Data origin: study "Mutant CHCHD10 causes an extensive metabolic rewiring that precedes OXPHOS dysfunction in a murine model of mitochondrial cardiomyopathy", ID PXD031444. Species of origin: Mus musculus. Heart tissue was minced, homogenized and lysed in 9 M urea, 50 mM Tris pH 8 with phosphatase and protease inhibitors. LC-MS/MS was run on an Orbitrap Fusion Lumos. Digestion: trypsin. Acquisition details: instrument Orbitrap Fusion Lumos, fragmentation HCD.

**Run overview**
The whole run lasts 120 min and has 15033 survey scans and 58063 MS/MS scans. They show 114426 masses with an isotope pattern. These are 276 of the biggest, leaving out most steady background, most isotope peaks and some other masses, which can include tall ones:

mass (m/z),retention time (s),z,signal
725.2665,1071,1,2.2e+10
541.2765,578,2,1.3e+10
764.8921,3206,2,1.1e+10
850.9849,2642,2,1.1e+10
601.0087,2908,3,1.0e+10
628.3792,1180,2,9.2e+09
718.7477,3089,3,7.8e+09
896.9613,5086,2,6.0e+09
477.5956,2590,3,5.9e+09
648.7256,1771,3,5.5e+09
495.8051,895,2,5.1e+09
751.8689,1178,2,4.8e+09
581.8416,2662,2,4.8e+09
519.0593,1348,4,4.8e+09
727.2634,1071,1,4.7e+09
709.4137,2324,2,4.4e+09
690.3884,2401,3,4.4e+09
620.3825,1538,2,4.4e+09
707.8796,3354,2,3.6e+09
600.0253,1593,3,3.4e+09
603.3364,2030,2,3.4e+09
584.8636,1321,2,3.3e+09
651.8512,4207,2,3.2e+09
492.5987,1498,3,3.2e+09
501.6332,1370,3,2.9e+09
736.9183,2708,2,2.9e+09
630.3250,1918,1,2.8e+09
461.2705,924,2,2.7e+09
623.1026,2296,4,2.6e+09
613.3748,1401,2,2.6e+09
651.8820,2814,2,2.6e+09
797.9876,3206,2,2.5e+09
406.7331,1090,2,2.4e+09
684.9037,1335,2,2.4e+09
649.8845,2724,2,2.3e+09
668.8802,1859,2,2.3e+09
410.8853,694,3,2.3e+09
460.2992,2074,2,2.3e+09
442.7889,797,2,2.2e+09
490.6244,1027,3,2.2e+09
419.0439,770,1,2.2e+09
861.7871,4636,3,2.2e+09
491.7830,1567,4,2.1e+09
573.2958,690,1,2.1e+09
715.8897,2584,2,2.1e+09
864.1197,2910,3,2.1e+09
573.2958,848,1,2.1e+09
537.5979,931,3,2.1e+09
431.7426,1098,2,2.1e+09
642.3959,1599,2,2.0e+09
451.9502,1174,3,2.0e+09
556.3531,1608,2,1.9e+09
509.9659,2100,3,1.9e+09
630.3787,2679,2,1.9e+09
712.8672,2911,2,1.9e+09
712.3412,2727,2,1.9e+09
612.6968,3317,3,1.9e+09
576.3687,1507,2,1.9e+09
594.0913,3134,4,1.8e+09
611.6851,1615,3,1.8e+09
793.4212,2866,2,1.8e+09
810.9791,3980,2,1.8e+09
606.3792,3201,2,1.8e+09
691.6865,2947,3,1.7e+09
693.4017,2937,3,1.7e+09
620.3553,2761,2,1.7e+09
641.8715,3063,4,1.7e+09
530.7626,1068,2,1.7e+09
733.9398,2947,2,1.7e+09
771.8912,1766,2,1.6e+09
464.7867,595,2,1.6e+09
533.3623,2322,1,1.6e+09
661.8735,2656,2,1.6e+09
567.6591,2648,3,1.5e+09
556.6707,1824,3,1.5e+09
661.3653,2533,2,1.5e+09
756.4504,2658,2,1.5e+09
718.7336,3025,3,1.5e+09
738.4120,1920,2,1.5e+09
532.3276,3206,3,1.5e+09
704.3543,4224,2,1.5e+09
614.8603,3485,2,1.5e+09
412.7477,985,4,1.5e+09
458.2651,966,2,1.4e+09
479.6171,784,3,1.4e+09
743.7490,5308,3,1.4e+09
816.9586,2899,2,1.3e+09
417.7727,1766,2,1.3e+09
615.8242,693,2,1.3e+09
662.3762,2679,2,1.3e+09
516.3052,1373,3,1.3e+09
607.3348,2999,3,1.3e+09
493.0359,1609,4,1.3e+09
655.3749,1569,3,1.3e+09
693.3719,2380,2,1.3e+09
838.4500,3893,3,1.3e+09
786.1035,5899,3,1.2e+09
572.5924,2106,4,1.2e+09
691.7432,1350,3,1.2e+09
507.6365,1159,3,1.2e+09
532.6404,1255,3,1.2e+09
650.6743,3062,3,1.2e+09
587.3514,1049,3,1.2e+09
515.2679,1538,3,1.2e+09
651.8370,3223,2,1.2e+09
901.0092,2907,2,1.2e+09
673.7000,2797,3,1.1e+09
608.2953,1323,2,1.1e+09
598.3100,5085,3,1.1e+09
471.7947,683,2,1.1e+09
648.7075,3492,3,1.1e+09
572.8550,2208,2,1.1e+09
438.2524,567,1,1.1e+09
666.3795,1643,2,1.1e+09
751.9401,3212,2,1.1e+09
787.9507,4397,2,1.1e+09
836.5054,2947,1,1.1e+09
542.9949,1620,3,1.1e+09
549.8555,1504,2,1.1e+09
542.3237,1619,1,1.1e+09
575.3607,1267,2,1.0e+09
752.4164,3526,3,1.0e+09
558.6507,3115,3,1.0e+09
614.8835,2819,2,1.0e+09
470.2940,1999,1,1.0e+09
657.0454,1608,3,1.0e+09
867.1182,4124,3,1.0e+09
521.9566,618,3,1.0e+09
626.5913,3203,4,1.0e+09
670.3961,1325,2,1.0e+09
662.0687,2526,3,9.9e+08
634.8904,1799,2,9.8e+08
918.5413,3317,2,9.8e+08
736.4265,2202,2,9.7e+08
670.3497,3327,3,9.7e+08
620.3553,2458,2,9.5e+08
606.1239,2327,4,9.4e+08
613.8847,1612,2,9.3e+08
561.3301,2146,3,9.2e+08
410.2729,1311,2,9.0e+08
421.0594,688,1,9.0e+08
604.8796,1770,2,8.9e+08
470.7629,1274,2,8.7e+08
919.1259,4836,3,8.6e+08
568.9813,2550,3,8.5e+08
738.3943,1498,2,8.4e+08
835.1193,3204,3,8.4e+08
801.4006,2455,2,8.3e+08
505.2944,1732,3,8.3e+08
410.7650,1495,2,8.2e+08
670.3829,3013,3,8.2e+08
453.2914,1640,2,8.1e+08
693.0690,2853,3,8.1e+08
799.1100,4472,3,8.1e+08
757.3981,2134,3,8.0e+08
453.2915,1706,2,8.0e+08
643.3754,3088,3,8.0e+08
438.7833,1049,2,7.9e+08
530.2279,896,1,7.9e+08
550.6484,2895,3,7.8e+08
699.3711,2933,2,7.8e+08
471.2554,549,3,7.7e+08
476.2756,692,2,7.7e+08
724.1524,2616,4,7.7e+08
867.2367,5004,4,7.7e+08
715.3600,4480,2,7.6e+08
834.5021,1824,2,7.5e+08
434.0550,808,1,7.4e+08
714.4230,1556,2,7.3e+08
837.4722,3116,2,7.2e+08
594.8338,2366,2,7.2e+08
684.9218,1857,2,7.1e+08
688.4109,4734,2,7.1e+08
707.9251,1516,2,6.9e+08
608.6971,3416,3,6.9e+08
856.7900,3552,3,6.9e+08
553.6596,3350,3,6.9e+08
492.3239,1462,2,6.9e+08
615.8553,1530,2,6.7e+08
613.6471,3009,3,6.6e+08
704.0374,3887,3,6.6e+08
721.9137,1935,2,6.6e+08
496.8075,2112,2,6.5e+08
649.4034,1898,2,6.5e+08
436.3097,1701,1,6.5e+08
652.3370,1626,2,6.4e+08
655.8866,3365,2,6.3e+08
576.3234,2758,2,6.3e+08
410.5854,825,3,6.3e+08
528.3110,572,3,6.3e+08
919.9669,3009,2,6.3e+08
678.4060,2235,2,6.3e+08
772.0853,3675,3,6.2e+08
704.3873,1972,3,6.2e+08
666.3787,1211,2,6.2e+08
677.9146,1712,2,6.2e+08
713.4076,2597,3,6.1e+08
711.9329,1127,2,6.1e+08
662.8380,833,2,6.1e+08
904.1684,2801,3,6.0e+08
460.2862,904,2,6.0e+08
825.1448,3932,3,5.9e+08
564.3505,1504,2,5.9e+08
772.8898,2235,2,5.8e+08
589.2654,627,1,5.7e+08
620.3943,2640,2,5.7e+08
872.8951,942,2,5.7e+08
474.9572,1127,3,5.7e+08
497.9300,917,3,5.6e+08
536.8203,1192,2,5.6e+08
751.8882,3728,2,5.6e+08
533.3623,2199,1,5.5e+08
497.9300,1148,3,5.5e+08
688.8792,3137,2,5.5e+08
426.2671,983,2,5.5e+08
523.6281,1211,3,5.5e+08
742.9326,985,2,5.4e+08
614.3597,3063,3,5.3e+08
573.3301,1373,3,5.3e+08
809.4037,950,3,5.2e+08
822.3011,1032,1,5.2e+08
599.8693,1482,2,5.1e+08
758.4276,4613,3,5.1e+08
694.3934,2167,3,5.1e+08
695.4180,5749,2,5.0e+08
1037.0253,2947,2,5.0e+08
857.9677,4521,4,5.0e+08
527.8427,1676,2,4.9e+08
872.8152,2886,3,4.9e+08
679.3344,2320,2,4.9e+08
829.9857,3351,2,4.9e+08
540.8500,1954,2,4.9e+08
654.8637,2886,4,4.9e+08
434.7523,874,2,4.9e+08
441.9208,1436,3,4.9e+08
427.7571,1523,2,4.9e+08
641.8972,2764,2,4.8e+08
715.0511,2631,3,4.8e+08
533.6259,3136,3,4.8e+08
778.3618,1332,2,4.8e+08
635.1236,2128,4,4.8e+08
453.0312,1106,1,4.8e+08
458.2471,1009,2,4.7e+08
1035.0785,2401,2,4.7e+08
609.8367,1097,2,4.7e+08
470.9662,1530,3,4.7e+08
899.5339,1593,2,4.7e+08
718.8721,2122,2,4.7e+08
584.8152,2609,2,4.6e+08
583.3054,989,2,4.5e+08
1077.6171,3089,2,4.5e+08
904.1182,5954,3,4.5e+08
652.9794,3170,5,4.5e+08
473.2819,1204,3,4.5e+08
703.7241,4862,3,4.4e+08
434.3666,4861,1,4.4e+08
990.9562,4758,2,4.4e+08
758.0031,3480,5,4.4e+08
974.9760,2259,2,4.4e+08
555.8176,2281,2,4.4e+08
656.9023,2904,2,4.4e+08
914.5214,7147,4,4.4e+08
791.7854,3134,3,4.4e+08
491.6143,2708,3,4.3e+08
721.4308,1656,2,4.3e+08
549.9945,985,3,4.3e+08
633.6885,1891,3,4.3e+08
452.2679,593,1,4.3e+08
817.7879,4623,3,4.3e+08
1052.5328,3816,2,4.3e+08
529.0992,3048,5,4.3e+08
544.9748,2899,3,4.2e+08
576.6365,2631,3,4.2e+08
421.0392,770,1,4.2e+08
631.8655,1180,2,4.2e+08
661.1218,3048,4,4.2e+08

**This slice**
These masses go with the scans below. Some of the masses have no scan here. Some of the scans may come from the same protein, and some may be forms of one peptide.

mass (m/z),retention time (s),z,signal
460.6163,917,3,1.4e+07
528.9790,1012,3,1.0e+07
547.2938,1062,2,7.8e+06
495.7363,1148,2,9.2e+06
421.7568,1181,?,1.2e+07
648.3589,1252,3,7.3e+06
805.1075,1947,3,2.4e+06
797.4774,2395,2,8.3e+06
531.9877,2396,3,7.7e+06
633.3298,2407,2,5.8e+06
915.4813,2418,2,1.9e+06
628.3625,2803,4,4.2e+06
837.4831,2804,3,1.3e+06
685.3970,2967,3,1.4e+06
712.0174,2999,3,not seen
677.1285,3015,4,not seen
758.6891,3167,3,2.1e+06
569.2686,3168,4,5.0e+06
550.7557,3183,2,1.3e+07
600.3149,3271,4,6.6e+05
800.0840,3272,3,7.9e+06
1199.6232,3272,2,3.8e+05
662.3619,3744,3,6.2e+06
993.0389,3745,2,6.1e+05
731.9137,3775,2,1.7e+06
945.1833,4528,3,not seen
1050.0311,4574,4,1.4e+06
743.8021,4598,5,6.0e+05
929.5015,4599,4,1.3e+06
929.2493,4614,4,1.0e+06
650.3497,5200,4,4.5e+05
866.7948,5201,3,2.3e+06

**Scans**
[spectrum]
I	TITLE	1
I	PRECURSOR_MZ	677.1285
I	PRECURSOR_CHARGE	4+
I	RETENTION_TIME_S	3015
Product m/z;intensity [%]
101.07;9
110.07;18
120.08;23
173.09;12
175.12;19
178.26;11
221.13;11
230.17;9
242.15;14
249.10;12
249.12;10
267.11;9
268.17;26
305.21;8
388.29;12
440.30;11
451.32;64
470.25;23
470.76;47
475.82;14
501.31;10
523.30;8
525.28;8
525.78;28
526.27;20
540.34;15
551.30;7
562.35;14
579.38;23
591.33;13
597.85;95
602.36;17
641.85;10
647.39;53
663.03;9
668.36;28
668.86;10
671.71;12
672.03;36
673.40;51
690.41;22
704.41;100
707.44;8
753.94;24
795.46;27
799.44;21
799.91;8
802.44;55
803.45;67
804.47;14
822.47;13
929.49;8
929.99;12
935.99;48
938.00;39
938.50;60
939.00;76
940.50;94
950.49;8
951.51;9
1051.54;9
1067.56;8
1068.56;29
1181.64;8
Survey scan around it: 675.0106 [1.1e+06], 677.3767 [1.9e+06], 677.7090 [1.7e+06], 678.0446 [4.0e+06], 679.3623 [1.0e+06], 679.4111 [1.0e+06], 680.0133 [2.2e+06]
Explained peaks:
m/z 101.07: imm Q
m/z 120.08: imm F
m/z 305.21: whole tag
m/z 440.30: b3^2
m/z 451.32: y1
m/z 475.82: b4^2
m/z 540.34: b5^2
m/z 562.35: y2-NH3
m/z 579.38: y2
m/z 597.85: b6^2
m/z 647.39: b7^2
m/z 690.41: y3-NH3
m/z 704.41: b8^2
m/z 707.44: y3
m/z 753.94: b9^2
m/z 795.46: b10-H2O^2
m/z 804.47: b10^2
m/z 822.47: y4
m/z 951.51: y5
Candidates, best first:
  (+304.21)-K(+304.21)AAAEDVNVTFEDQQK(+304.21) 0.99

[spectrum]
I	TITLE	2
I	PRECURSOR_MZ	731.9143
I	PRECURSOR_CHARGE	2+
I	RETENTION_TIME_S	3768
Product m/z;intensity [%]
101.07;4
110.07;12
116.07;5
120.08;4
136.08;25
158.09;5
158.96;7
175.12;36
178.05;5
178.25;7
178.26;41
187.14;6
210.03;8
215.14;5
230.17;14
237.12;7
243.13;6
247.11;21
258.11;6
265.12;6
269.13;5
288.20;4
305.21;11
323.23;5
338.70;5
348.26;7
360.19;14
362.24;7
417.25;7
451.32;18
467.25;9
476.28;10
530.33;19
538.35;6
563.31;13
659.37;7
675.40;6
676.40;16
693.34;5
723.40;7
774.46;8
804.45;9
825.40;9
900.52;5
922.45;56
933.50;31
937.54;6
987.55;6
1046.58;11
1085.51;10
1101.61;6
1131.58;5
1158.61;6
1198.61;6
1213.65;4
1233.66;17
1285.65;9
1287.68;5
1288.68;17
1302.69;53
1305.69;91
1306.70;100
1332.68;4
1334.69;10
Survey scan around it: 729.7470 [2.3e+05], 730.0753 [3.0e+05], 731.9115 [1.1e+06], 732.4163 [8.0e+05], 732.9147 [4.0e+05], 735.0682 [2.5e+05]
Explained peaks:
m/z 101.07: imm Q
m/z 158.09: y1-NH3
m/z 175.12: y1
m/z 305.21: whole tag
m/z 362.24: b1
m/z 417.25: y3
m/z 476.28: b2
m/z 530.33: y4
m/z 563.31: b3
m/z 659.37: y5
m/z 676.40: b4
m/z 723.40: parent-NH3^2
m/z 804.45: b5
m/z 900.52: y7
m/z 933.50: b6
m/z 987.55: y8
m/z 1046.58: b7
Candidates, best first:
  (+304.21)-GNSLQEILER 0.99

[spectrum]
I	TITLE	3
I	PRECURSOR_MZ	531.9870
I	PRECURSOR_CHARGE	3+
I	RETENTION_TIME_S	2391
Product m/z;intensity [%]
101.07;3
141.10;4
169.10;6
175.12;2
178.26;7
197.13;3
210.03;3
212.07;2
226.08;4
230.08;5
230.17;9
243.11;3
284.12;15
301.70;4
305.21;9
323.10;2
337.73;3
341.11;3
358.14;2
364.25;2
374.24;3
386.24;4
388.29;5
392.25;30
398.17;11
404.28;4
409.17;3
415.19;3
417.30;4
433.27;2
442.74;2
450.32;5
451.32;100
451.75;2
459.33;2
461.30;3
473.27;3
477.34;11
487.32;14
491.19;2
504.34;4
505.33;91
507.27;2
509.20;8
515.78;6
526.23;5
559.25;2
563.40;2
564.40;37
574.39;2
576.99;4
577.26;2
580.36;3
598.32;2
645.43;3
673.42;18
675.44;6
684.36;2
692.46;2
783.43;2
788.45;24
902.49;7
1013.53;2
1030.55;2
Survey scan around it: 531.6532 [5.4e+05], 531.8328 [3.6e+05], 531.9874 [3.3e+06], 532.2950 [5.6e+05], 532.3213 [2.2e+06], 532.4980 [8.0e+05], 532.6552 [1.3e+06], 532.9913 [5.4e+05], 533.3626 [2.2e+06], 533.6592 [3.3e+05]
Explained peaks:
m/z 101.07: imm Q
m/z 141.10: internal PA-CO
m/z 169.10: internal PA
m/z 230.08: internal DN
m/z 243.11: internal NQ
m/z 284.12: internal PAD
m/z 305.21: whole tag
m/z 358.14: internal DNQ
m/z 364.25: a1
m/z 392.25: b1
m/z 398.17: internal PADN
m/z 451.32: y1
m/z 477.34: a2
m/z 487.32: b2-H2O
m/z 505.33: b2
m/z 526.23: internal PADNQ
m/z 564.40: y2
m/z 574.39: a3
m/z 645.43: a4
m/z 673.42: b4
m/z 675.44: y3-NH3
m/z 692.46: y3
m/z 788.45: b5
m/z 902.49: b6
m/z 1013.53: b7-NH3
m/z 1030.55: b7
Candidates, best first:
  (+304.21)-SIPADNQIK(+304.21) 0.99

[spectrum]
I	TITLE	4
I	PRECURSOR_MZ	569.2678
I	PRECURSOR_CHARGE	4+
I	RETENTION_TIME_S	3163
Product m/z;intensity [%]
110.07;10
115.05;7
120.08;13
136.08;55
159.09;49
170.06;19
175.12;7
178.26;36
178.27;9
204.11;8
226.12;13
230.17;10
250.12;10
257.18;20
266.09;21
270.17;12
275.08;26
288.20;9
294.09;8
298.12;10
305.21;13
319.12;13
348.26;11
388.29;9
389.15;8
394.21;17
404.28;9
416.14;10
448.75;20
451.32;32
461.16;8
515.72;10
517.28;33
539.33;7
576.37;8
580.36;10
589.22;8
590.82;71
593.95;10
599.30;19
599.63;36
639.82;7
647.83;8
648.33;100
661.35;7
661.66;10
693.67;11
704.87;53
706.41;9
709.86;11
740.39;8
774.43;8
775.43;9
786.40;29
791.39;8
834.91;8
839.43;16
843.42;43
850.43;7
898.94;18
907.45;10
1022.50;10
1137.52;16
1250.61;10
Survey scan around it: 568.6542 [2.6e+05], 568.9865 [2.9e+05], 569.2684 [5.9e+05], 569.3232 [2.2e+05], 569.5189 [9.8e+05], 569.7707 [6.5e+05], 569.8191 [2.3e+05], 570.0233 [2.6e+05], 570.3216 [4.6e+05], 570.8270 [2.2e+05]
Explained peaks:
m/z 110.07: imm H
m/z 120.08: imm F
m/z 136.08: imm Y
m/z 159.09: imm W
m/z 275.08: b2
m/z 305.21: whole tag
m/z 394.21: y6^3
m/z 448.75: y4^2
m/z 451.32: y1
m/z 461.16: b3
m/z 517.28: y5^2
m/z 580.36: y2
m/z 589.22: b4
m/z 590.82: y6^2
m/z 639.82: y7-NH3^2
m/z 648.33: y7^2
m/z 704.87: y8^2
m/z 740.39: y3
m/z 786.40: y9^2
m/z 834.91: y10-NH3^2
m/z 843.42: y10^2
m/z 898.94: y11-NH3^2
m/z 907.45: y11^2
m/z 1137.52: parent^2
Candidates, best first:
  NC(+57.02)WQNYLDFHRC(+57.02)EK(+304.21) 0.99

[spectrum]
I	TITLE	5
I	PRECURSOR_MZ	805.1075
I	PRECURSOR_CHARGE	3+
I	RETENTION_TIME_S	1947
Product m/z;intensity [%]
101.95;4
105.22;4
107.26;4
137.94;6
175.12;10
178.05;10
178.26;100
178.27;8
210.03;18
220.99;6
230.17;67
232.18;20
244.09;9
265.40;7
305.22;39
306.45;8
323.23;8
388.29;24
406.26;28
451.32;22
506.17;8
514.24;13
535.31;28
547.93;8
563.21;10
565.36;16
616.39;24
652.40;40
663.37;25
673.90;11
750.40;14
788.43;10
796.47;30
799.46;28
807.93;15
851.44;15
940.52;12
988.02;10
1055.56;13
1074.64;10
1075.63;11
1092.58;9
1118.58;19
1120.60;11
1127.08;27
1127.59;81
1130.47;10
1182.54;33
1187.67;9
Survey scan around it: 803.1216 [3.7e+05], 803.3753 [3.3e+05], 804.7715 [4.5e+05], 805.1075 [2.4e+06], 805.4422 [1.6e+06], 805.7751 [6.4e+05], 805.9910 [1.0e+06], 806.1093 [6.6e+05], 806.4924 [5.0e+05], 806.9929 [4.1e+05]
Explained peaks:
m/z 305.22: whole tag
m/z 406.26: b1
m/z 451.32: y1
m/z 535.31: b2
m/z 565.36: y2
m/z 616.39: y5^2
m/z 652.40: y3
m/z 663.37: b3
m/z 673.90: y6^2
m/z 750.40: b4
m/z 799.46: y4
m/z 807.93: b9^2
m/z 851.44: b5
m/z 1182.54: b8
Candidates, best first:
  (+304.21)-TEQSTSEDK(+304.21)FSNK(+304.21) 0.99

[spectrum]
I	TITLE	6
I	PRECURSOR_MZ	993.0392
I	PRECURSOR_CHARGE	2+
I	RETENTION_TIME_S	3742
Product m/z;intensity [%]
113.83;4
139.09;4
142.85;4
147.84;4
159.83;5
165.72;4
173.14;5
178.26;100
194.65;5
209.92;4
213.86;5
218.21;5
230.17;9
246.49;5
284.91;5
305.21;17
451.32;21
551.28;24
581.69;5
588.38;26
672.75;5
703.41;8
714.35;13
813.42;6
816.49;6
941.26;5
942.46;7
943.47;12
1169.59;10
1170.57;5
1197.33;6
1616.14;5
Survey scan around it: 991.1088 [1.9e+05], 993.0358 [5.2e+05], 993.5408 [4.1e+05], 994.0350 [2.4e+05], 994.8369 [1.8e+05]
Explained peaks:
m/z 305.21: whole tag
m/z 451.32: y1
m/z 551.28: b2
m/z 588.38: y2
m/z 703.41: y3
m/z 714.35: b3
m/z 813.42: b4
m/z 816.49: y4
m/z 942.46: b5
m/z 1169.59: b7
Candidates, best first:
  (+304.21)-MDYVEINIDHK(+304.21) 0.99

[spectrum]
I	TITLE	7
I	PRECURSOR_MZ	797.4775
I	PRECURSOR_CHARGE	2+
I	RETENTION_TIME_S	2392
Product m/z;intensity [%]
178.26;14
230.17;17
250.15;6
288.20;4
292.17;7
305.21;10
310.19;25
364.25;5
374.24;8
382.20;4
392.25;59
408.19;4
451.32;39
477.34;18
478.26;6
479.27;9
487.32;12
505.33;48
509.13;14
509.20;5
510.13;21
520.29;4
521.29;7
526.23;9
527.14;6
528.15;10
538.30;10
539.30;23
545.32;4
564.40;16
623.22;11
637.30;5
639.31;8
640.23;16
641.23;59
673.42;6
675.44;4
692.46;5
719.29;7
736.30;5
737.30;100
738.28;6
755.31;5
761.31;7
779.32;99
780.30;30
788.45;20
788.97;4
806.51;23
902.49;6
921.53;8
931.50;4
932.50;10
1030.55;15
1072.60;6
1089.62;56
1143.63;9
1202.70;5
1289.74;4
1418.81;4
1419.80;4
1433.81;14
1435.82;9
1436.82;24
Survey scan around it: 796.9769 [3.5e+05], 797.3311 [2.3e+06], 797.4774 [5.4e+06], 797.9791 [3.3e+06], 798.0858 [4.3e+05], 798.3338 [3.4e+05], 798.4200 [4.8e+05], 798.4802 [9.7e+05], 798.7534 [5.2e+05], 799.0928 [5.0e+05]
The same neutral mass as scan 3, at another charge and at about the same time. Shared peaks include that scan's b2, b4, b5, b6, b7, y1, y2 and y3.
Explained peaks:
m/z 305.21: whole tag
m/z 364.25: a1
m/z 392.25: b1
m/z 451.32: y1
m/z 477.34: a2
m/z 487.32: b2-H2O
m/z 505.33: b2
m/z 526.23: internal PADNQ
m/z 545.32: y7^2
m/z 564.40: y2
m/z 639.31: internal PADNQI
m/z 673.42: b4
m/z 675.44: y3-NH3
m/z 692.46: y3
m/z 788.45: b5
m/z 788.97: parent-NH3^2
m/z 806.51: y4
m/z 902.49: b6
m/z 921.53: y5
m/z 1030.55: b7
m/z 1072.60: y7-NH3
m/z 1089.62: y7
m/z 1143.63: b8
m/z 1202.70: y8
Candidates, best first:
  (+304.21)-SIPADNQIK(+304.21) 0.99

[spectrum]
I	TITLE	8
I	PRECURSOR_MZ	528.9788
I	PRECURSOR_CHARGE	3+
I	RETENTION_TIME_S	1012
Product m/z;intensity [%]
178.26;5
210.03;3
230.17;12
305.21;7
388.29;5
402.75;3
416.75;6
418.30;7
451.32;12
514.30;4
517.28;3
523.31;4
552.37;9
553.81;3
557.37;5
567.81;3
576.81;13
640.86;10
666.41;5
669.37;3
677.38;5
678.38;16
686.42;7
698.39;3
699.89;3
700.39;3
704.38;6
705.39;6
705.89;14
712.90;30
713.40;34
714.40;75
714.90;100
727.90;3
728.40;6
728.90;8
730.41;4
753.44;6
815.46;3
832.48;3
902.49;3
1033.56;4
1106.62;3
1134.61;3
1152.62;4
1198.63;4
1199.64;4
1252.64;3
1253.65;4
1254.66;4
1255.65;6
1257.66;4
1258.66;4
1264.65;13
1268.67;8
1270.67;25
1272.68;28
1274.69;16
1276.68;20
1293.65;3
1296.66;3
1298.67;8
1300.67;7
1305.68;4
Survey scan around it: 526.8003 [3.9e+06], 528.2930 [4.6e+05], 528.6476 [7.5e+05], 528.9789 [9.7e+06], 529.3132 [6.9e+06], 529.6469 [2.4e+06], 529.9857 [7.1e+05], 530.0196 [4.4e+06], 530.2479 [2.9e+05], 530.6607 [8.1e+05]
Explained peaks:
m/z 305.21: whole tag
m/z 416.75: b4^2
m/z 418.30: b1
m/z 451.32: y1
m/z 517.28: b6^2
m/z 523.31: parent-NH3^3
m/z 552.37: y2
m/z 557.37: b2-NH3
m/z 567.81: b7^2
m/z 666.41: y3
m/z 686.42: b3-NH3
m/z 753.44: y4
m/z 815.46: b4-NH3
m/z 832.48: b4
m/z 902.49: b5-NH3
m/z 1033.56: b6
m/z 1106.62: a7
m/z 1134.61: b7
Candidates, best first:
  (+304.21)-IREESNTK(+304.21) 0.90

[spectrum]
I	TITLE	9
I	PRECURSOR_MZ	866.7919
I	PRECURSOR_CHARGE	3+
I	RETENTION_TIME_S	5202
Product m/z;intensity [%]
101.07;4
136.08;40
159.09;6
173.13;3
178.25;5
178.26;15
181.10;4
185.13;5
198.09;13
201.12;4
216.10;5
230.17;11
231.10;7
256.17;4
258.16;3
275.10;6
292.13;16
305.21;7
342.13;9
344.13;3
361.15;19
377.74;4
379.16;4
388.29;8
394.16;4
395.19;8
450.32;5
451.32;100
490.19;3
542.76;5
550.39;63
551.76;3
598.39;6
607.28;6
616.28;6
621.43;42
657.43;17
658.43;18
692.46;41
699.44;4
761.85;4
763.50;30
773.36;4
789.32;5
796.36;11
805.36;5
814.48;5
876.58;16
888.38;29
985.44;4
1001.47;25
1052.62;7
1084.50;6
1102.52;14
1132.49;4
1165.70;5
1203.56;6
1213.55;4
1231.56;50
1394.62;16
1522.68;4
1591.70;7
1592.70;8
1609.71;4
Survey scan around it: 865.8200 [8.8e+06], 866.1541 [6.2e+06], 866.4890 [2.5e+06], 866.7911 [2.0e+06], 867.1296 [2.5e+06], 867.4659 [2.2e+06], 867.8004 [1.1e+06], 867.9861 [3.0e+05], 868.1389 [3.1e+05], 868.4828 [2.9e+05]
Explained peaks:
m/z 101.07: imm Q
m/z 136.08: imm Y
m/z 159.09: imm W
m/z 173.13: internal SI-CO
m/z 185.13: internal LA
m/z 198.09: internal QS-H2O
m/z 201.12: internal SI
m/z 216.10: internal QS
m/z 231.10: internal TE
m/z 256.17: internal LAA
m/z 258.16: a2
m/z 292.13: internal YQ
m/z 305.21: whole tag
m/z 361.15: internal YQS-H2O
m/z 379.16: internal YQS
m/z 394.16: internal TEY
m/z 451.32: y1
m/z 542.76: b9-H2O^2
m/z 550.39: y2
m/z 551.76: b9^2
m/z 607.28: b10-H2O^2
m/z 616.28: b10^2
m/z 621.43: y3
m/z 692.46: y4
m/z 761.85: b12^2
m/z 763.50: y5
m/z 773.36: b6
m/z 796.36: b13-H2O^2
m/z 805.36: b13^2
m/z 876.58: y6
m/z 888.38: b7
m/z 1001.47: b8
m/z 1084.50: b9-H2O
m/z 1102.52: b9
m/z 1203.56: a10
m/z 1213.55: b10-H2O
m/z 1231.56: b10
m/z 1394.62: b11
m/z 1522.68: b12
m/z 1591.70: b13-H2O
m/z 1592.70: b13-H2O iso1
m/z 1609.71: b13
Candidates, best first:
  VWSRDEDITEYQSILAAAVK(+304.21) 0.90

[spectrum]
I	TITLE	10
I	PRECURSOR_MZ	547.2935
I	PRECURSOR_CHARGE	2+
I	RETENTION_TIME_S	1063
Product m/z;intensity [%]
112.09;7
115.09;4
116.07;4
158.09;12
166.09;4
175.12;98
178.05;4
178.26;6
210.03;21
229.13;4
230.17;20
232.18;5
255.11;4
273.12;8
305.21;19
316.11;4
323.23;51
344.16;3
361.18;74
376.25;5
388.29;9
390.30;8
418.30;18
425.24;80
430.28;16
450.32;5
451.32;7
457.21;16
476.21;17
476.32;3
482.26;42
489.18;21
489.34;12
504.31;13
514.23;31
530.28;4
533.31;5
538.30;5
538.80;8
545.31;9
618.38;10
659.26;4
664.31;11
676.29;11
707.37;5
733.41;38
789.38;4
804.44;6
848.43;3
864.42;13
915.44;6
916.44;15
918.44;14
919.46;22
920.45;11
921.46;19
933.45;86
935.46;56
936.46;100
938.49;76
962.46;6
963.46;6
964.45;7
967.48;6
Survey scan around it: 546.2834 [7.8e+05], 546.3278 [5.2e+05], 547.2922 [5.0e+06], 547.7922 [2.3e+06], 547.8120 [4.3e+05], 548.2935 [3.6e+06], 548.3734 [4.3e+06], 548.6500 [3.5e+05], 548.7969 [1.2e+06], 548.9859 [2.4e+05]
Explained peaks:
m/z 112.09: imm R-NH3
m/z 158.09: y1-NH3
m/z 175.12: y1
m/z 229.13: y2-NH3
m/z 305.21: whole tag
m/z 430.28: y4
m/z 545.31: y5
m/z 664.31: b3
m/z 848.43: b5
m/z 919.46: b6
Candidates, best first:
  (+304.21)-EDDLAAR 0.90

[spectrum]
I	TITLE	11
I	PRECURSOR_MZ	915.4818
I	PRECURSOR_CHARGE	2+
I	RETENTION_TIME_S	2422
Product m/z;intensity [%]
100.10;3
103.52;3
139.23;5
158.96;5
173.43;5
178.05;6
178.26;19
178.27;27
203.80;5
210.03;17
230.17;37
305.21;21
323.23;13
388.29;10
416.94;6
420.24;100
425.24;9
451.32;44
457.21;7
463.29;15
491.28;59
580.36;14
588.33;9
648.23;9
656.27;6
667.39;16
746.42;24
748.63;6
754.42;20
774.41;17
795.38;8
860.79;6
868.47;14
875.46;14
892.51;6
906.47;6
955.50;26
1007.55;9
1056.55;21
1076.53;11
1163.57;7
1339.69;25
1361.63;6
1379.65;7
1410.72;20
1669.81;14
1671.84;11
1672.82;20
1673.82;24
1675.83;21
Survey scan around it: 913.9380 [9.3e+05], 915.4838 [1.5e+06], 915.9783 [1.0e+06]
Explained peaks:
m/z 305.21: whole tag
m/z 420.24: b1
m/z 451.32: y1
m/z 463.29: a2
m/z 491.28: b2
m/z 580.36: y2
m/z 588.33: b3
m/z 667.39: y3
m/z 746.42: a4
m/z 754.42: y4
m/z 774.41: b4
m/z 868.47: y5
m/z 875.46: b5
m/z 906.47: parent-H2O^2
m/z 955.50: y6
m/z 1056.55: y7
m/z 1076.53: b7
m/z 1163.57: b8
m/z 1339.69: y9
m/z 1361.63: b10-H2O
m/z 1379.65: b10
m/z 1410.72: y10
Candidates, best first:
  (+304.21)-DAPWTSNSSEK(+304.21) 0.99

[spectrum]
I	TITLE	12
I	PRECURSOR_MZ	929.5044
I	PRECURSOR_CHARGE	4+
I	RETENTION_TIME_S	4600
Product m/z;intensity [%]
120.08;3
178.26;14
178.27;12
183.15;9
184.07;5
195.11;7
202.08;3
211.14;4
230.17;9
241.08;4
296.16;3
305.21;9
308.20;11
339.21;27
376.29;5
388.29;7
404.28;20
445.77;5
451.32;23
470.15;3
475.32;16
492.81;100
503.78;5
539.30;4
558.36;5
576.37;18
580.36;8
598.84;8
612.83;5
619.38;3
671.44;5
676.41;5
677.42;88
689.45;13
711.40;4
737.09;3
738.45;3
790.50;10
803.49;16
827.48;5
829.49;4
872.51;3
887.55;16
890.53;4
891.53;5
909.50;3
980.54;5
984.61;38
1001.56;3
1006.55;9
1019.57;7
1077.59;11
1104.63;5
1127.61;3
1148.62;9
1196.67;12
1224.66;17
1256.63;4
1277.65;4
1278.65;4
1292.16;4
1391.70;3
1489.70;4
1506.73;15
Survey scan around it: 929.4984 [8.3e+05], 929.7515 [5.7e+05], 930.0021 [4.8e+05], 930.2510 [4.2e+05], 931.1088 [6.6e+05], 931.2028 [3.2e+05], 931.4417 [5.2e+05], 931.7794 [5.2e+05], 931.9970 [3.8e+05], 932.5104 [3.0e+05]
Explained peaks:
m/z 120.08: imm F
m/z 183.15: internal PL-CO
m/z 184.07: internal NS-H2O
m/z 195.11: internal PP
m/z 202.08: internal NS
m/z 211.14: internal PL
m/z 296.16: internal PPT
m/z 305.21: whole tag
m/z 308.20: internal PPL
m/z 339.21: y3^2
m/z 376.29: a1
m/z 404.28: b1
m/z 451.32: y1
m/z 475.32: b2
m/z 492.81: y6^2
m/z 558.36: b3-H2O
m/z 576.37: b3
m/z 580.36: y2
m/z 619.38: internal K(+304.21)DA
m/z 671.44: b4-H2O
m/z 677.42: y3
m/z 689.45: b4
m/z 711.40: internal YK(+304.21)D
m/z 790.50: y4
m/z 803.49: b5
m/z 872.51: b6-H2O
m/z 887.55: y5
m/z 890.53: b6
m/z 891.53: internal PPTYK(+304.21)
m/z 909.50: internal PTYK(+304.21)D
m/z 980.54: internal PTYK(+304.21)DA
m/z 984.61: y6
m/z 1001.56: b7-H2O
m/z 1006.55: internal PPTYK(+304.21)D
m/z 1019.57: b7
m/z 1104.63: y14^2
m/z 1148.62: b8
m/z 1256.63: b17^2
m/z 1277.65: b9
m/z 1278.65: b9 iso1
m/z 1292.16: b18^2
m/z 1391.70: b10
m/z 1489.70: b11-NH3
m/z 1506.73: b11
Candidates, best first:
  (+304.21)-VATLNSEEENDPPTYK(+304.21)DAFPPLPEK(+304.21) picked at isotope +1 0.99

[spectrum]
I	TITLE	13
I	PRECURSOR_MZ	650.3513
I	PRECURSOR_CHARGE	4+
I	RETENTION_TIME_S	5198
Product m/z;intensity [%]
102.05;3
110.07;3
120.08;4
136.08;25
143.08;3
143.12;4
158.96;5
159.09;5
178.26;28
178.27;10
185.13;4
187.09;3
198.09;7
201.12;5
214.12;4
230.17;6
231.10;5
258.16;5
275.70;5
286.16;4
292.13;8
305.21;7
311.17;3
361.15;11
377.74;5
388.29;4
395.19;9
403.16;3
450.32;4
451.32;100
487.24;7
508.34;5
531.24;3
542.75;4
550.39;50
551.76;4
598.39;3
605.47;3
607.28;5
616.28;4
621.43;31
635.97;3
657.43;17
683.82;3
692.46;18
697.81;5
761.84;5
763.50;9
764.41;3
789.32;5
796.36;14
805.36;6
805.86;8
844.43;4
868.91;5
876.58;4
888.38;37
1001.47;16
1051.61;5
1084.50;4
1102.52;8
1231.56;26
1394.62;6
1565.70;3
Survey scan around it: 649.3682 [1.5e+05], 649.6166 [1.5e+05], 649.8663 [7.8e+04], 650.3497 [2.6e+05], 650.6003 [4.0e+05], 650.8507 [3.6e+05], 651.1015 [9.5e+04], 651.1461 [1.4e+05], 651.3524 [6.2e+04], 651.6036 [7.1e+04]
The same neutral mass as scan 9, in a different charge state and at about the same time. Recurring here: scan 9's b12^2, b13^2, y1, y2, y3, y4, y5 and y6.
Explained peaks:
m/z 102.05: imm E
m/z 136.08: imm Y
m/z 143.08: internal AA
m/z 159.09: imm W
m/z 185.13: internal LA
m/z 201.12: internal SI
m/z 214.12: internal AAA
m/z 231.10: internal TE
m/z 258.16: a2
m/z 275.70: y2^2
m/z 286.16: b2
m/z 292.13: internal YQ
m/z 305.21: whole tag
m/z 451.32: y1
m/z 542.75: b9-H2O^2
m/z 550.39: y2
m/z 551.76: b9^2
m/z 607.28: b10-H2O^2
m/z 616.28: b10^2
m/z 621.43: y3
m/z 692.46: y4
m/z 697.81: b11^2
m/z 761.84: b12^2
m/z 763.50: y5
m/z 796.36: b13-H2O^2
m/z 805.36: b13^2
m/z 805.86: b13^2 iso1
m/z 876.58: y6
m/z 888.38: b7
m/z 1001.47: b8
m/z 1084.50: b9-H2O
m/z 1102.52: b9
m/z 1231.56: b10
m/z 1394.62: b11
Candidates, best first:
  VWSRDEDITEYQSILAAAVK(+304.21) 0.99

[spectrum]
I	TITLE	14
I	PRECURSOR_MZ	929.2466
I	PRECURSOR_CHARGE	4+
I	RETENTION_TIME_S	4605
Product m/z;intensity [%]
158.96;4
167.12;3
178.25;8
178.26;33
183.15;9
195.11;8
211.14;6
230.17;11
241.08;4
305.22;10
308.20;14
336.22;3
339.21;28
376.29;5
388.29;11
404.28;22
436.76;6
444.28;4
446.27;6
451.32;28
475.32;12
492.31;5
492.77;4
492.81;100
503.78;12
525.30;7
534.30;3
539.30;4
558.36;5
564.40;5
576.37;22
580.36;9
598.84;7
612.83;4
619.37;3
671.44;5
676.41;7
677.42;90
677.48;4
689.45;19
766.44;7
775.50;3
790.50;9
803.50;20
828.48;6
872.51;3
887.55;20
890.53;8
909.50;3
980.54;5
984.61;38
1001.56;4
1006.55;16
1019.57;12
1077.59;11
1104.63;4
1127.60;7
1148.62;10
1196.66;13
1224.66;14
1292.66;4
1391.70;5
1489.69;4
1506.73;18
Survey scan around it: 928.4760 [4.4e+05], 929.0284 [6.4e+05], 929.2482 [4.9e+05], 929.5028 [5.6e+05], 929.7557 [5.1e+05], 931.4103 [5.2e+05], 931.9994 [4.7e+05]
Explained peaks:
m/z 167.12: internal PP-CO
m/z 183.15: internal PL-CO
m/z 195.11: internal PP
m/z 211.14: internal PL
m/z 305.22: whole tag
m/z 308.20: internal PPL
m/z 339.21: y3^2
m/z 376.29: a1
m/z 404.28: b1
m/z 444.28: y5^2
m/z 451.32: y1
m/z 475.32: b2
m/z 492.81: y6^2
m/z 534.30: internal PPLPE
m/z 558.36: b3-H2O
m/z 576.37: b3
m/z 580.36: y2
m/z 619.37: internal K(+304.21)DA
m/z 671.44: b4-H2O
m/z 677.42: y3
m/z 689.45: b4
m/z 766.44: internal K(+304.21)DAF
m/z 775.50: a5
m/z 790.50: y4
m/z 803.50: b5
m/z 872.51: b6-H2O
m/z 887.55: y5
m/z 890.53: b6
m/z 909.50: internal PTYK(+304.21)D
m/z 980.54: internal PTYK(+304.21)DA
m/z 984.61: y6
m/z 1001.56: b7-H2O
m/z 1006.55: internal PPTYK(+304.21)D
m/z 1019.57: b7
m/z 1104.63: y14^2
m/z 1148.62: b8
m/z 1391.70: b10
m/z 1489.69: b11-NH3
m/z 1506.73: b11
Candidates, best first:
  (+304.21)-VATLNSEEENDPPTYK(+304.21)DAFPPLPEK(+304.21) 0.99

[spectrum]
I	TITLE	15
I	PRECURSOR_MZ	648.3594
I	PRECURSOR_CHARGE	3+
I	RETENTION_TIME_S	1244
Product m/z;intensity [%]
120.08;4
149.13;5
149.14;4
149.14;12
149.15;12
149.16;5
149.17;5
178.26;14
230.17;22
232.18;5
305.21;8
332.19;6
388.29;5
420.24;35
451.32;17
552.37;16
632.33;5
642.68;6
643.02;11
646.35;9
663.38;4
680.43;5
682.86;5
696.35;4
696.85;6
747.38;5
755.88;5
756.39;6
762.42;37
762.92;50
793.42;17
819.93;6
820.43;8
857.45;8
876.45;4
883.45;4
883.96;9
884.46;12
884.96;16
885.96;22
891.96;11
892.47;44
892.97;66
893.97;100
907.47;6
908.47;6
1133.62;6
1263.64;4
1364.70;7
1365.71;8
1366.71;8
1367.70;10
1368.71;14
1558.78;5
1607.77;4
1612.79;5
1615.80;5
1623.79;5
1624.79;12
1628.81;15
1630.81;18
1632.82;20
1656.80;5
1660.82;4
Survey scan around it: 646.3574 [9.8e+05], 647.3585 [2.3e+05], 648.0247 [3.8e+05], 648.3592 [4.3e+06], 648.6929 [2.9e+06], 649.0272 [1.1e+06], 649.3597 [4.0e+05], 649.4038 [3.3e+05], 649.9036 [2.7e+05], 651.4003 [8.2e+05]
Explained peaks:
m/z 120.08: imm F
m/z 305.21: whole tag
m/z 332.19: b3^2
m/z 420.24: b1
m/z 451.32: y1
m/z 552.37: y2
m/z 632.33: b8^2
m/z 642.68: parent-NH3^3
m/z 643.02: parent-NH3^3 iso1
m/z 646.35: b3-NH3
m/z 663.38: b3
m/z 680.43: y3
m/z 696.35: b9^2
m/z 696.85: b9^2 iso1
m/z 762.42: y10^2
m/z 762.92: y10^2 iso1
m/z 793.42: b4-NH3
m/z 1133.62: y7
m/z 1263.64: b8
Candidates, best first:
  (+304.21)-DSRFPNQNQTK(+304.21) 0.99

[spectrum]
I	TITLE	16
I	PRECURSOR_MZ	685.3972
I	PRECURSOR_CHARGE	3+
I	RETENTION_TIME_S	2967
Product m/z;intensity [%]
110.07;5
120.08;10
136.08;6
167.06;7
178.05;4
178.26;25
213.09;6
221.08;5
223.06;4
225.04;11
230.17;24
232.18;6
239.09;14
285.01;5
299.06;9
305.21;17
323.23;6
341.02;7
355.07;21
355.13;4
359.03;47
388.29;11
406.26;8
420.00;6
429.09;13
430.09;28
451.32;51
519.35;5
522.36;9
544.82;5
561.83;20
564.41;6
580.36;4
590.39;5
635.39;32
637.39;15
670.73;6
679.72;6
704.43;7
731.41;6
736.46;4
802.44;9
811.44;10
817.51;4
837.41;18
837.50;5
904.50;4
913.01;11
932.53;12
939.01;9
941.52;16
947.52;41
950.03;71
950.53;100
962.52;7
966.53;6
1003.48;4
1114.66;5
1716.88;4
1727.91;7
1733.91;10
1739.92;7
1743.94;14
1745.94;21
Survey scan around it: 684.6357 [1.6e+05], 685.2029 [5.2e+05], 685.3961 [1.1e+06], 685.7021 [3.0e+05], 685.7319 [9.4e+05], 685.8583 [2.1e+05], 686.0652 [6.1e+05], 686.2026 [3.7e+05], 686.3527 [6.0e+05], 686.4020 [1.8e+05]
Explained peaks:
m/z 305.21: whole tag
m/z 406.26: b1
m/z 451.32: y1
m/z 519.35: b2
m/z 544.82: b7^2
m/z 561.83: y7^2
m/z 580.36: y2
m/z 590.39: b3
m/z 637.39: y3
m/z 679.72: parent-NH3^3
m/z 704.43: b4
m/z 736.46: y4
m/z 802.44: b12^2
m/z 817.51: b5
m/z 837.50: y5
m/z 932.53: b6
Candidates, best first:
  (+304.21)-TLANLDRETVGEK(+304.21) 0.99

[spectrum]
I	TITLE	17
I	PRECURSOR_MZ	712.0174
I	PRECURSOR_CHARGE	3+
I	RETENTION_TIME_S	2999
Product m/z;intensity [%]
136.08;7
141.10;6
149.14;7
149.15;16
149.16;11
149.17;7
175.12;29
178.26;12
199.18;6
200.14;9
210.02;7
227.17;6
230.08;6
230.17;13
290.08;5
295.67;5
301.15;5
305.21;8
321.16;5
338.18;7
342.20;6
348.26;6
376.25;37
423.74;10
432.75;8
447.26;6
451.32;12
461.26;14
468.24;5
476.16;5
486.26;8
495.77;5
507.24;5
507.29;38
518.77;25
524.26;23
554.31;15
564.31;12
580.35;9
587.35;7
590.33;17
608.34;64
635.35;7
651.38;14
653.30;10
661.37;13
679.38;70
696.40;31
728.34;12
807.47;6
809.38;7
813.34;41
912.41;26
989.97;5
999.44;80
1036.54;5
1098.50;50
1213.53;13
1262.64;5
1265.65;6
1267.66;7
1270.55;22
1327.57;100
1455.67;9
Explained peaks:
m/z 136.08: imm Y
m/z 175.12: y1
m/z 230.08: internal GGD
m/z 290.08: internal C(+57.02)E
m/z 305.21: whole tag
m/z 321.16: y2-NH3
m/z 338.18: y2
m/z 423.74: b6-H2O^2
m/z 432.75: b6^2
m/z 461.26: b7^2
m/z 476.16: internal C(+57.02)EW
m/z 507.24: y3-NH3
m/z 518.77: b8^2
m/z 524.26: y3
m/z 653.30: y4
m/z 661.37: b11^2
m/z 807.47: b5
m/z 813.34: y5
m/z 912.41: y6
m/z 999.44: y7
m/z 1036.54: b8
m/z 1098.50: y8
m/z 1213.53: y9
m/z 1270.55: y10
m/z 1327.57: y11
Candidates, best first:
  AMTAK(+304.21)GGDVSVC(+57.02)EWYR 0.99

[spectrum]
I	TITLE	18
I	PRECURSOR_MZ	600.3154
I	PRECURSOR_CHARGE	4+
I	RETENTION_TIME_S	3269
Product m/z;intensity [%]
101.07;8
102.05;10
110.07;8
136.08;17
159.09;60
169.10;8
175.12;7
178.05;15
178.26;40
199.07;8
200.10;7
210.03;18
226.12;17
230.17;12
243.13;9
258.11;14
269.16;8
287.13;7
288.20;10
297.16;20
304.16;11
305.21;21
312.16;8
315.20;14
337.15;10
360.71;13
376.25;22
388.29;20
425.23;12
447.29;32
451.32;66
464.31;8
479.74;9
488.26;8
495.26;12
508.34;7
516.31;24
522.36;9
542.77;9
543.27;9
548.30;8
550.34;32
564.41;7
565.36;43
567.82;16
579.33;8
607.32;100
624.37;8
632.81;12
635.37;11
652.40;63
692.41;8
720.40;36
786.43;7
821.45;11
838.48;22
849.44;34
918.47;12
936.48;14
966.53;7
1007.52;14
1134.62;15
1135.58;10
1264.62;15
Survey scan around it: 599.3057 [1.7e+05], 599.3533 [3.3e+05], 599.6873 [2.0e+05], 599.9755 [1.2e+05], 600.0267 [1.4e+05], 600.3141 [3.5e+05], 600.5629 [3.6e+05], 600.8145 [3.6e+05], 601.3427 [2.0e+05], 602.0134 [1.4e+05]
Explained peaks:
m/z 101.07: imm Q
m/z 102.05: imm E
m/z 159.09: imm W
m/z 169.10: internal PA
m/z 200.10: internal AQ
m/z 226.12: internal PAG
m/z 243.13: internal LE
m/z 258.11: internal QE
m/z 287.13: internal SAQ
m/z 297.16: internal PAGA
m/z 305.21: whole tag
m/z 376.25: b1
m/z 447.29: b2
m/z 451.32: y1
m/z 565.36: y2
m/z 567.82: y8^2
m/z 579.33: a3
m/z 607.32: b3
m/z 635.37: y3-NH3
m/z 652.40: y3
m/z 692.41: a4
m/z 720.40: b4
m/z 821.45: y4-NH3
m/z 838.48: y4
m/z 849.44: b5
m/z 918.47: b6-H2O
m/z 936.48: b6
m/z 966.53: y6
m/z 1007.52: b7
m/z 1134.62: y8
m/z 1135.58: b8
m/z 1264.62: b9
Candidates, best first:
  (+304.21)-AAC(+57.02)LESAQEPAGAWSNK(+304.21) 0.99

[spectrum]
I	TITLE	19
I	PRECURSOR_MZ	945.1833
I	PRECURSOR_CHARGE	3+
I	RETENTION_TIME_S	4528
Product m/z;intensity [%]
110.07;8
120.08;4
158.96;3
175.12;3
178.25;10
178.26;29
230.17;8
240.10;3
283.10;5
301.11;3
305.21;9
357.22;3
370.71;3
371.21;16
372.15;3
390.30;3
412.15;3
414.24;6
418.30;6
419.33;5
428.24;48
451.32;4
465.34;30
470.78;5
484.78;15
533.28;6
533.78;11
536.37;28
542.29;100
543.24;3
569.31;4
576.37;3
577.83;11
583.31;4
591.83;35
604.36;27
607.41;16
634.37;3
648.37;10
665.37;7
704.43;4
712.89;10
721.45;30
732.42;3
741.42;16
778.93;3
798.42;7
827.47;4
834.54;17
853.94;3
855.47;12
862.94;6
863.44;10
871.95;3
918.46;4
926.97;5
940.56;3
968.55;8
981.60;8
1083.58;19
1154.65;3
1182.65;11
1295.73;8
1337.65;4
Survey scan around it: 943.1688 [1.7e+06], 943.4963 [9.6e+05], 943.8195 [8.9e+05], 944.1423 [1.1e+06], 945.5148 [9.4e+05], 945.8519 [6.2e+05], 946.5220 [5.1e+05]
Explained peaks: no assignments
Candidates, best first: not identified

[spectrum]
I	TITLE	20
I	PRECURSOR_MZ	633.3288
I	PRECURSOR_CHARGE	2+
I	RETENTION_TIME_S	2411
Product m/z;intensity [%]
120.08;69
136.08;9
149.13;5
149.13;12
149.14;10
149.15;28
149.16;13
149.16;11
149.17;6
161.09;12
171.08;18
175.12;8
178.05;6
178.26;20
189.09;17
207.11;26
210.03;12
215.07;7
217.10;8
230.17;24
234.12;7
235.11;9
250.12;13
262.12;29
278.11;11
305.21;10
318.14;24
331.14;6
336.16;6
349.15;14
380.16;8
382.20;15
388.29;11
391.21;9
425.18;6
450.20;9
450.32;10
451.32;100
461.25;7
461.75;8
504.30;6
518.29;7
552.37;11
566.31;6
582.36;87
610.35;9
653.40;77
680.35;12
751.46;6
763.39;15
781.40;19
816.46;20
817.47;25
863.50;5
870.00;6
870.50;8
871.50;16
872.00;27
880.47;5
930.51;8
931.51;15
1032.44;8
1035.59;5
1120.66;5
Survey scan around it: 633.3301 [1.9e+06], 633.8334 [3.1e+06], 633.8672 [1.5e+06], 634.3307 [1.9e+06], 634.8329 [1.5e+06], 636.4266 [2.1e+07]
Explained peaks:
m/z 120.08: imm F
m/z 136.08: imm Y
m/z 161.09: a2
m/z 171.08: b2-H2O
m/z 189.09: b2
m/z 207.11: internal SF-CO
m/z 217.10: internal SF-H2O
m/z 234.12: internal FN-CO
m/z 235.11: internal SF
m/z 250.12: internal NY-CO
m/z 262.12: internal FN
m/z 278.11: internal NY
m/z 305.21: whole tag
m/z 318.14: b3-H2O
m/z 331.14: internal SFN-H2O
m/z 336.16: b3
m/z 349.15: internal SFN
m/z 425.18: internal FNY
m/z 450.20: b4
m/z 451.32: y1
m/z 582.36: y2
m/z 653.40: y3
m/z 816.46: y4
m/z 930.51: y5
Candidates, best first:
  TSFNYAMK(+304.21) 0.99

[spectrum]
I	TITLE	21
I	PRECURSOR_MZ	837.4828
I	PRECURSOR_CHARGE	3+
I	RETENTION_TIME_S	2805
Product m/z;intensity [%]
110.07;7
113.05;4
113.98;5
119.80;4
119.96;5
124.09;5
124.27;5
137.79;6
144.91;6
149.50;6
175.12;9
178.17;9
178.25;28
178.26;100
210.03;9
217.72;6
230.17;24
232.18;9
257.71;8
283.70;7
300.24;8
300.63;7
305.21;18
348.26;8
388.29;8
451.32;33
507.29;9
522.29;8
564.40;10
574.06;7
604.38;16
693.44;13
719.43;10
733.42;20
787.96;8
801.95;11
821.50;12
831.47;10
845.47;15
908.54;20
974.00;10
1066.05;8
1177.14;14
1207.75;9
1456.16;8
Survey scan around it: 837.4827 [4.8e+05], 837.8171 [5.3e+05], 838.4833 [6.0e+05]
Explained peaks:
m/z 110.07: imm H
m/z 305.21: whole tag
m/z 451.32: y1
m/z 564.40: y2
m/z 604.38: b5^2
m/z 693.44: y3
m/z 733.42: b7^2
m/z 801.95: b8^2
m/z 821.50: y4
m/z 831.47: parent-H2O^3
m/z 845.47: b9^2
m/z 908.54: y5
m/z 1207.75: b5
Candidates, best first:
  (+304.21)-LK(+304.21)ELDEEHSQELK(+304.21) 0.99

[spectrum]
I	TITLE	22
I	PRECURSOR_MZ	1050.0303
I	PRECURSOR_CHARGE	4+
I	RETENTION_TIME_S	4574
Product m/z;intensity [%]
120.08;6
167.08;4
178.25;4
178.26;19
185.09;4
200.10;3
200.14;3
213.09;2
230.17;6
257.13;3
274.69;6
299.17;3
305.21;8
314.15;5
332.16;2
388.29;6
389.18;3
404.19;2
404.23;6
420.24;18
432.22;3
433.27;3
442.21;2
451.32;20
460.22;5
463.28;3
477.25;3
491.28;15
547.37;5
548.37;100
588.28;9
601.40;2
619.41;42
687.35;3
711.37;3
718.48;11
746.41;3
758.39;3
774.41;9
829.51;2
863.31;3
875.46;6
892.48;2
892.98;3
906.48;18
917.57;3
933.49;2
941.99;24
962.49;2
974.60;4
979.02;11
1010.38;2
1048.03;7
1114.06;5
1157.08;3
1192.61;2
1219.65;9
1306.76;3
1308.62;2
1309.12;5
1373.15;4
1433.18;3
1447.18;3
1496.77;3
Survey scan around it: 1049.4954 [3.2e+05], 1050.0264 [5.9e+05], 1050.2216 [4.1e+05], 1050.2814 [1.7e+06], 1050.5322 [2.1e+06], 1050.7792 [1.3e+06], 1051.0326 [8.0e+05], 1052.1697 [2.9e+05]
Relative to scan 11, the neutral mass is about 2367.14 Da heavier. The peaks in common include scan 11's b1, b2, b4, b5 and y1.
Explained peaks:
m/z 120.08: imm F
m/z 167.08: internal PS-H2O
m/z 185.09: internal PS
m/z 200.10: internal AQ
m/z 213.09: internal PD
m/z 257.13: internal GAQ
m/z 274.69: y2^2
m/z 299.17: internal AQV
m/z 305.21: whole tag
m/z 314.15: internal FPS-H2O
m/z 332.16: internal FPS
m/z 389.18: internal PSFG
m/z 404.19: internal FGAQ
m/z 420.24: b1
m/z 451.32: y1
m/z 460.22: internal PSFGA
m/z 463.28: a2
m/z 491.28: b2
m/z 548.37: y2
m/z 588.28: internal PSFGAQ
m/z 601.40: y3-H2O
m/z 619.41: y3
m/z 718.48: y4
m/z 746.41: a4
m/z 774.41: b4
m/z 829.51: y5-NH3
m/z 875.46: b5
m/z 906.48: b11^2
m/z 917.57: y6
m/z 933.49: b12-NH3^2
m/z 941.99: b12^2
m/z 962.49: b6
m/z 974.60: y7
m/z 1048.03: b14^2
m/z 1157.08: b16^2
m/z 1308.62: b19^2
m/z 1309.12: b19^2 iso1
m/z 1373.15: b20^2
Candidates, best first:
  (+304.21)-DAPWTSNSSEK(+304.21)APDMSSSEEFPSFGAQVAPK(+304.21) 0.99

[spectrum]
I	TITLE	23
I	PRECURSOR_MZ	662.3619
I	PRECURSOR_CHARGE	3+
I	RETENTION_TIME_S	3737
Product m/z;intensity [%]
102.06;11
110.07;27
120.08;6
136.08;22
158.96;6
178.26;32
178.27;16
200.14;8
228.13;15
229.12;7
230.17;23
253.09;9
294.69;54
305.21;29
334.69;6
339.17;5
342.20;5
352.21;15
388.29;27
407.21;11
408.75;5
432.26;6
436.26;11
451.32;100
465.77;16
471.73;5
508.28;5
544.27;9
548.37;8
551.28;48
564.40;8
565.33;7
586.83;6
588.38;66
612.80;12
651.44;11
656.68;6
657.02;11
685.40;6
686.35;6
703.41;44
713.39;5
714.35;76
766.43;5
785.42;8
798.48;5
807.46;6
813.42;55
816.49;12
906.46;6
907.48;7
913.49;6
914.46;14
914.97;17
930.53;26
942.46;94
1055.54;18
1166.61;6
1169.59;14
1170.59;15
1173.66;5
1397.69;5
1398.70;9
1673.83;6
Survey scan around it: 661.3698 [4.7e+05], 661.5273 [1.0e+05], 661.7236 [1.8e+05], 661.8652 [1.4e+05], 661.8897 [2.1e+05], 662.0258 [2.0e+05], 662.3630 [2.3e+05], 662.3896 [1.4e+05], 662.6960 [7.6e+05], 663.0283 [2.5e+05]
Same neutral mass as scan 6, at another charge and at about the same time. The peaks in common include scan 6's b3, b4, b5, b7, y1, y2, y3 and y4.
Explained peaks:
m/z 102.06: imm E
m/z 110.07: imm H
m/z 136.08: imm Y
m/z 200.14: internal IN-CO
m/z 228.13: internal IN
m/z 229.12: internal VE
m/z 253.09: internal DH
m/z 294.69: y2^2
m/z 305.21: whole tag
m/z 342.20: internal VEI
m/z 352.21: y3^2
m/z 408.75: y4^2
m/z 436.26: b1
m/z 451.32: y1
m/z 465.77: y5^2
m/z 551.28: b2
m/z 586.83: y7^2
m/z 588.38: y2
m/z 656.68: parent-NH3^3
m/z 657.02: parent-NH3^3 iso1
m/z 685.40: y3-H2O
m/z 686.35: a3
m/z 703.41: y3
m/z 714.35: b3
m/z 785.42: a4
m/z 798.48: y4-H2O
m/z 813.42: b4
m/z 816.49: y4
m/z 914.46: a5
m/z 930.53: y5
m/z 942.46: b5
m/z 1055.54: b6
m/z 1169.59: b7
m/z 1170.59: b7 iso1
m/z 1397.69: b9
Candidates, best first:
  (+304.21)-MDYVEINIDHK(+304.21) 0.99

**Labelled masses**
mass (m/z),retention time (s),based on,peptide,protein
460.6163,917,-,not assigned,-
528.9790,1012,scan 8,(+304.21)-IREESNTK(+304.21),Hdlbp
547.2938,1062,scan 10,(+304.21)-EDDLAAR,Serac1
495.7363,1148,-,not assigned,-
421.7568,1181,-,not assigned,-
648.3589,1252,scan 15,(+304.21)-DSRFPNQNQTK(+304.21),Cox6b1
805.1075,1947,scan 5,(+304.21)-TEQSTSEDK(+304.21)FSNK(+304.21),Slk
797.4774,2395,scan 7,(+304.21)-SIPADNQIK(+304.21),Nqo1
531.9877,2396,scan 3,(+304.21)-SIPADNQIK(+304.21),Nqo1
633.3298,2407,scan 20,TSFNYAMK(+304.21),Nqo1
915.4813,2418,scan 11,(+304.21)-DAPWTSNSSEK(+304.21),Hdlbp
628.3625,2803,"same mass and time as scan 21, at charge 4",(+304.21)-LK(+304.21)ELDEEHSQELK(+304.21),Slk
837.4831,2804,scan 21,(+304.21)-LK(+304.21)ELDEEHSQELK(+304.21),Slk
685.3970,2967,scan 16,(+304.21)-TLANLDRETVGEK(+304.21),Serac1
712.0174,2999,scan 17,AMTAK(+304.21)GGDVSVC(+57.02)EWYR,Cox6b1
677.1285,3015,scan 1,(+304.21)-K(+304.21)AAAEDVNVTFEDQQK(+304.21),Pfdn4
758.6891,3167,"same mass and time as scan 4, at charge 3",NC(+57.02)WQNYLDFHRC(+57.02)EK(+304.21),Cox6b1
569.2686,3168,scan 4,NC(+57.02)WQNYLDFHRC(+57.02)EK(+304.21),Cox6b1
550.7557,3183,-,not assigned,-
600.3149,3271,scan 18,(+304.21)-AAC(+57.02)LESAQEPAGAWSNK(+304.21),Hdlbp
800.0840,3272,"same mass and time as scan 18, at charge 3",(+304.21)-AAC(+57.02)LESAQEPAGAWSNK(+304.21),Hdlbp
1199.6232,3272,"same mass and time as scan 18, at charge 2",(+304.21)-AAC(+57.02)LESAQEPAGAWSNK(+304.21),Hdlbp
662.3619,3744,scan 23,(+304.21)-MDYVEINIDHK(+304.21),Hdlbp
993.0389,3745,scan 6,(+304.21)-MDYVEINIDHK(+304.21),Hdlbp
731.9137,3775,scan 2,(+304.21)-GNSLQEILER,Hdlbp
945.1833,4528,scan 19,not assigned,-
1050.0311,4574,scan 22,(+304.21)-DAPWTSNSSEK(+304.21)APDMSSSEEFPSFGAQVAPK(+304.21),Hdlbp
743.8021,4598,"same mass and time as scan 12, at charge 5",(+304.21)-VATLNSEEENDPPTYK(+304.21)DAFPPLPEK(+304.21) picked at isotope +1,Hdlbp
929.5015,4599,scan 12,(+304.21)-VATLNSEEENDPPTYK(+304.21)DAFPPLPEK(+304.21) picked at isotope +1,Hdlbp
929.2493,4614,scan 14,(+304.21)-VATLNSEEENDPPTYK(+304.21)DAFPPLPEK(+304.21),Hdlbp
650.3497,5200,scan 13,VWSRDEDITEYQSILAAAVK(+304.21),Gstk1
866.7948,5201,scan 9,VWSRDEDITEYQSILAAAVK(+304.21),Gstk1

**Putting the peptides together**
- Scans 2, 6, 8, 11, 12, 14, 18, 22 and 23: 7 peptides of Vigilin (Hdlbp, Q8VDJ3). These scans cover residues 26-67, 315-324, 435-445, 607-614 and 1230-1260 of its 1268 residues.
- Scans 3, 7 and 20: 2 peptides of NAD(P)H dehydrogenase [quinone] 1 (Nqo1, Q64669). These scans cover residues 16-23 and 263-271 of its 274 residues.
- Scans 4, 15 and 17: 3 peptides of Cytochrome c oxidase subunit 6B1 (Cox6b1, P56391). These scans cover residues 18-58 of its 86 residues.
- Scans 5 and 21: 2 peptides of STE20-like serine/threonine-protein kinase (Slk, O54988). These scans cover residues 367-379 and 1162-1174 of its 1233 residues.
- Scans 10 and 16: 2 peptides of Protein SERAC1 (Serac1, Q3U213). These scans cover residues 142-148 and 362-374 of its 654 residues.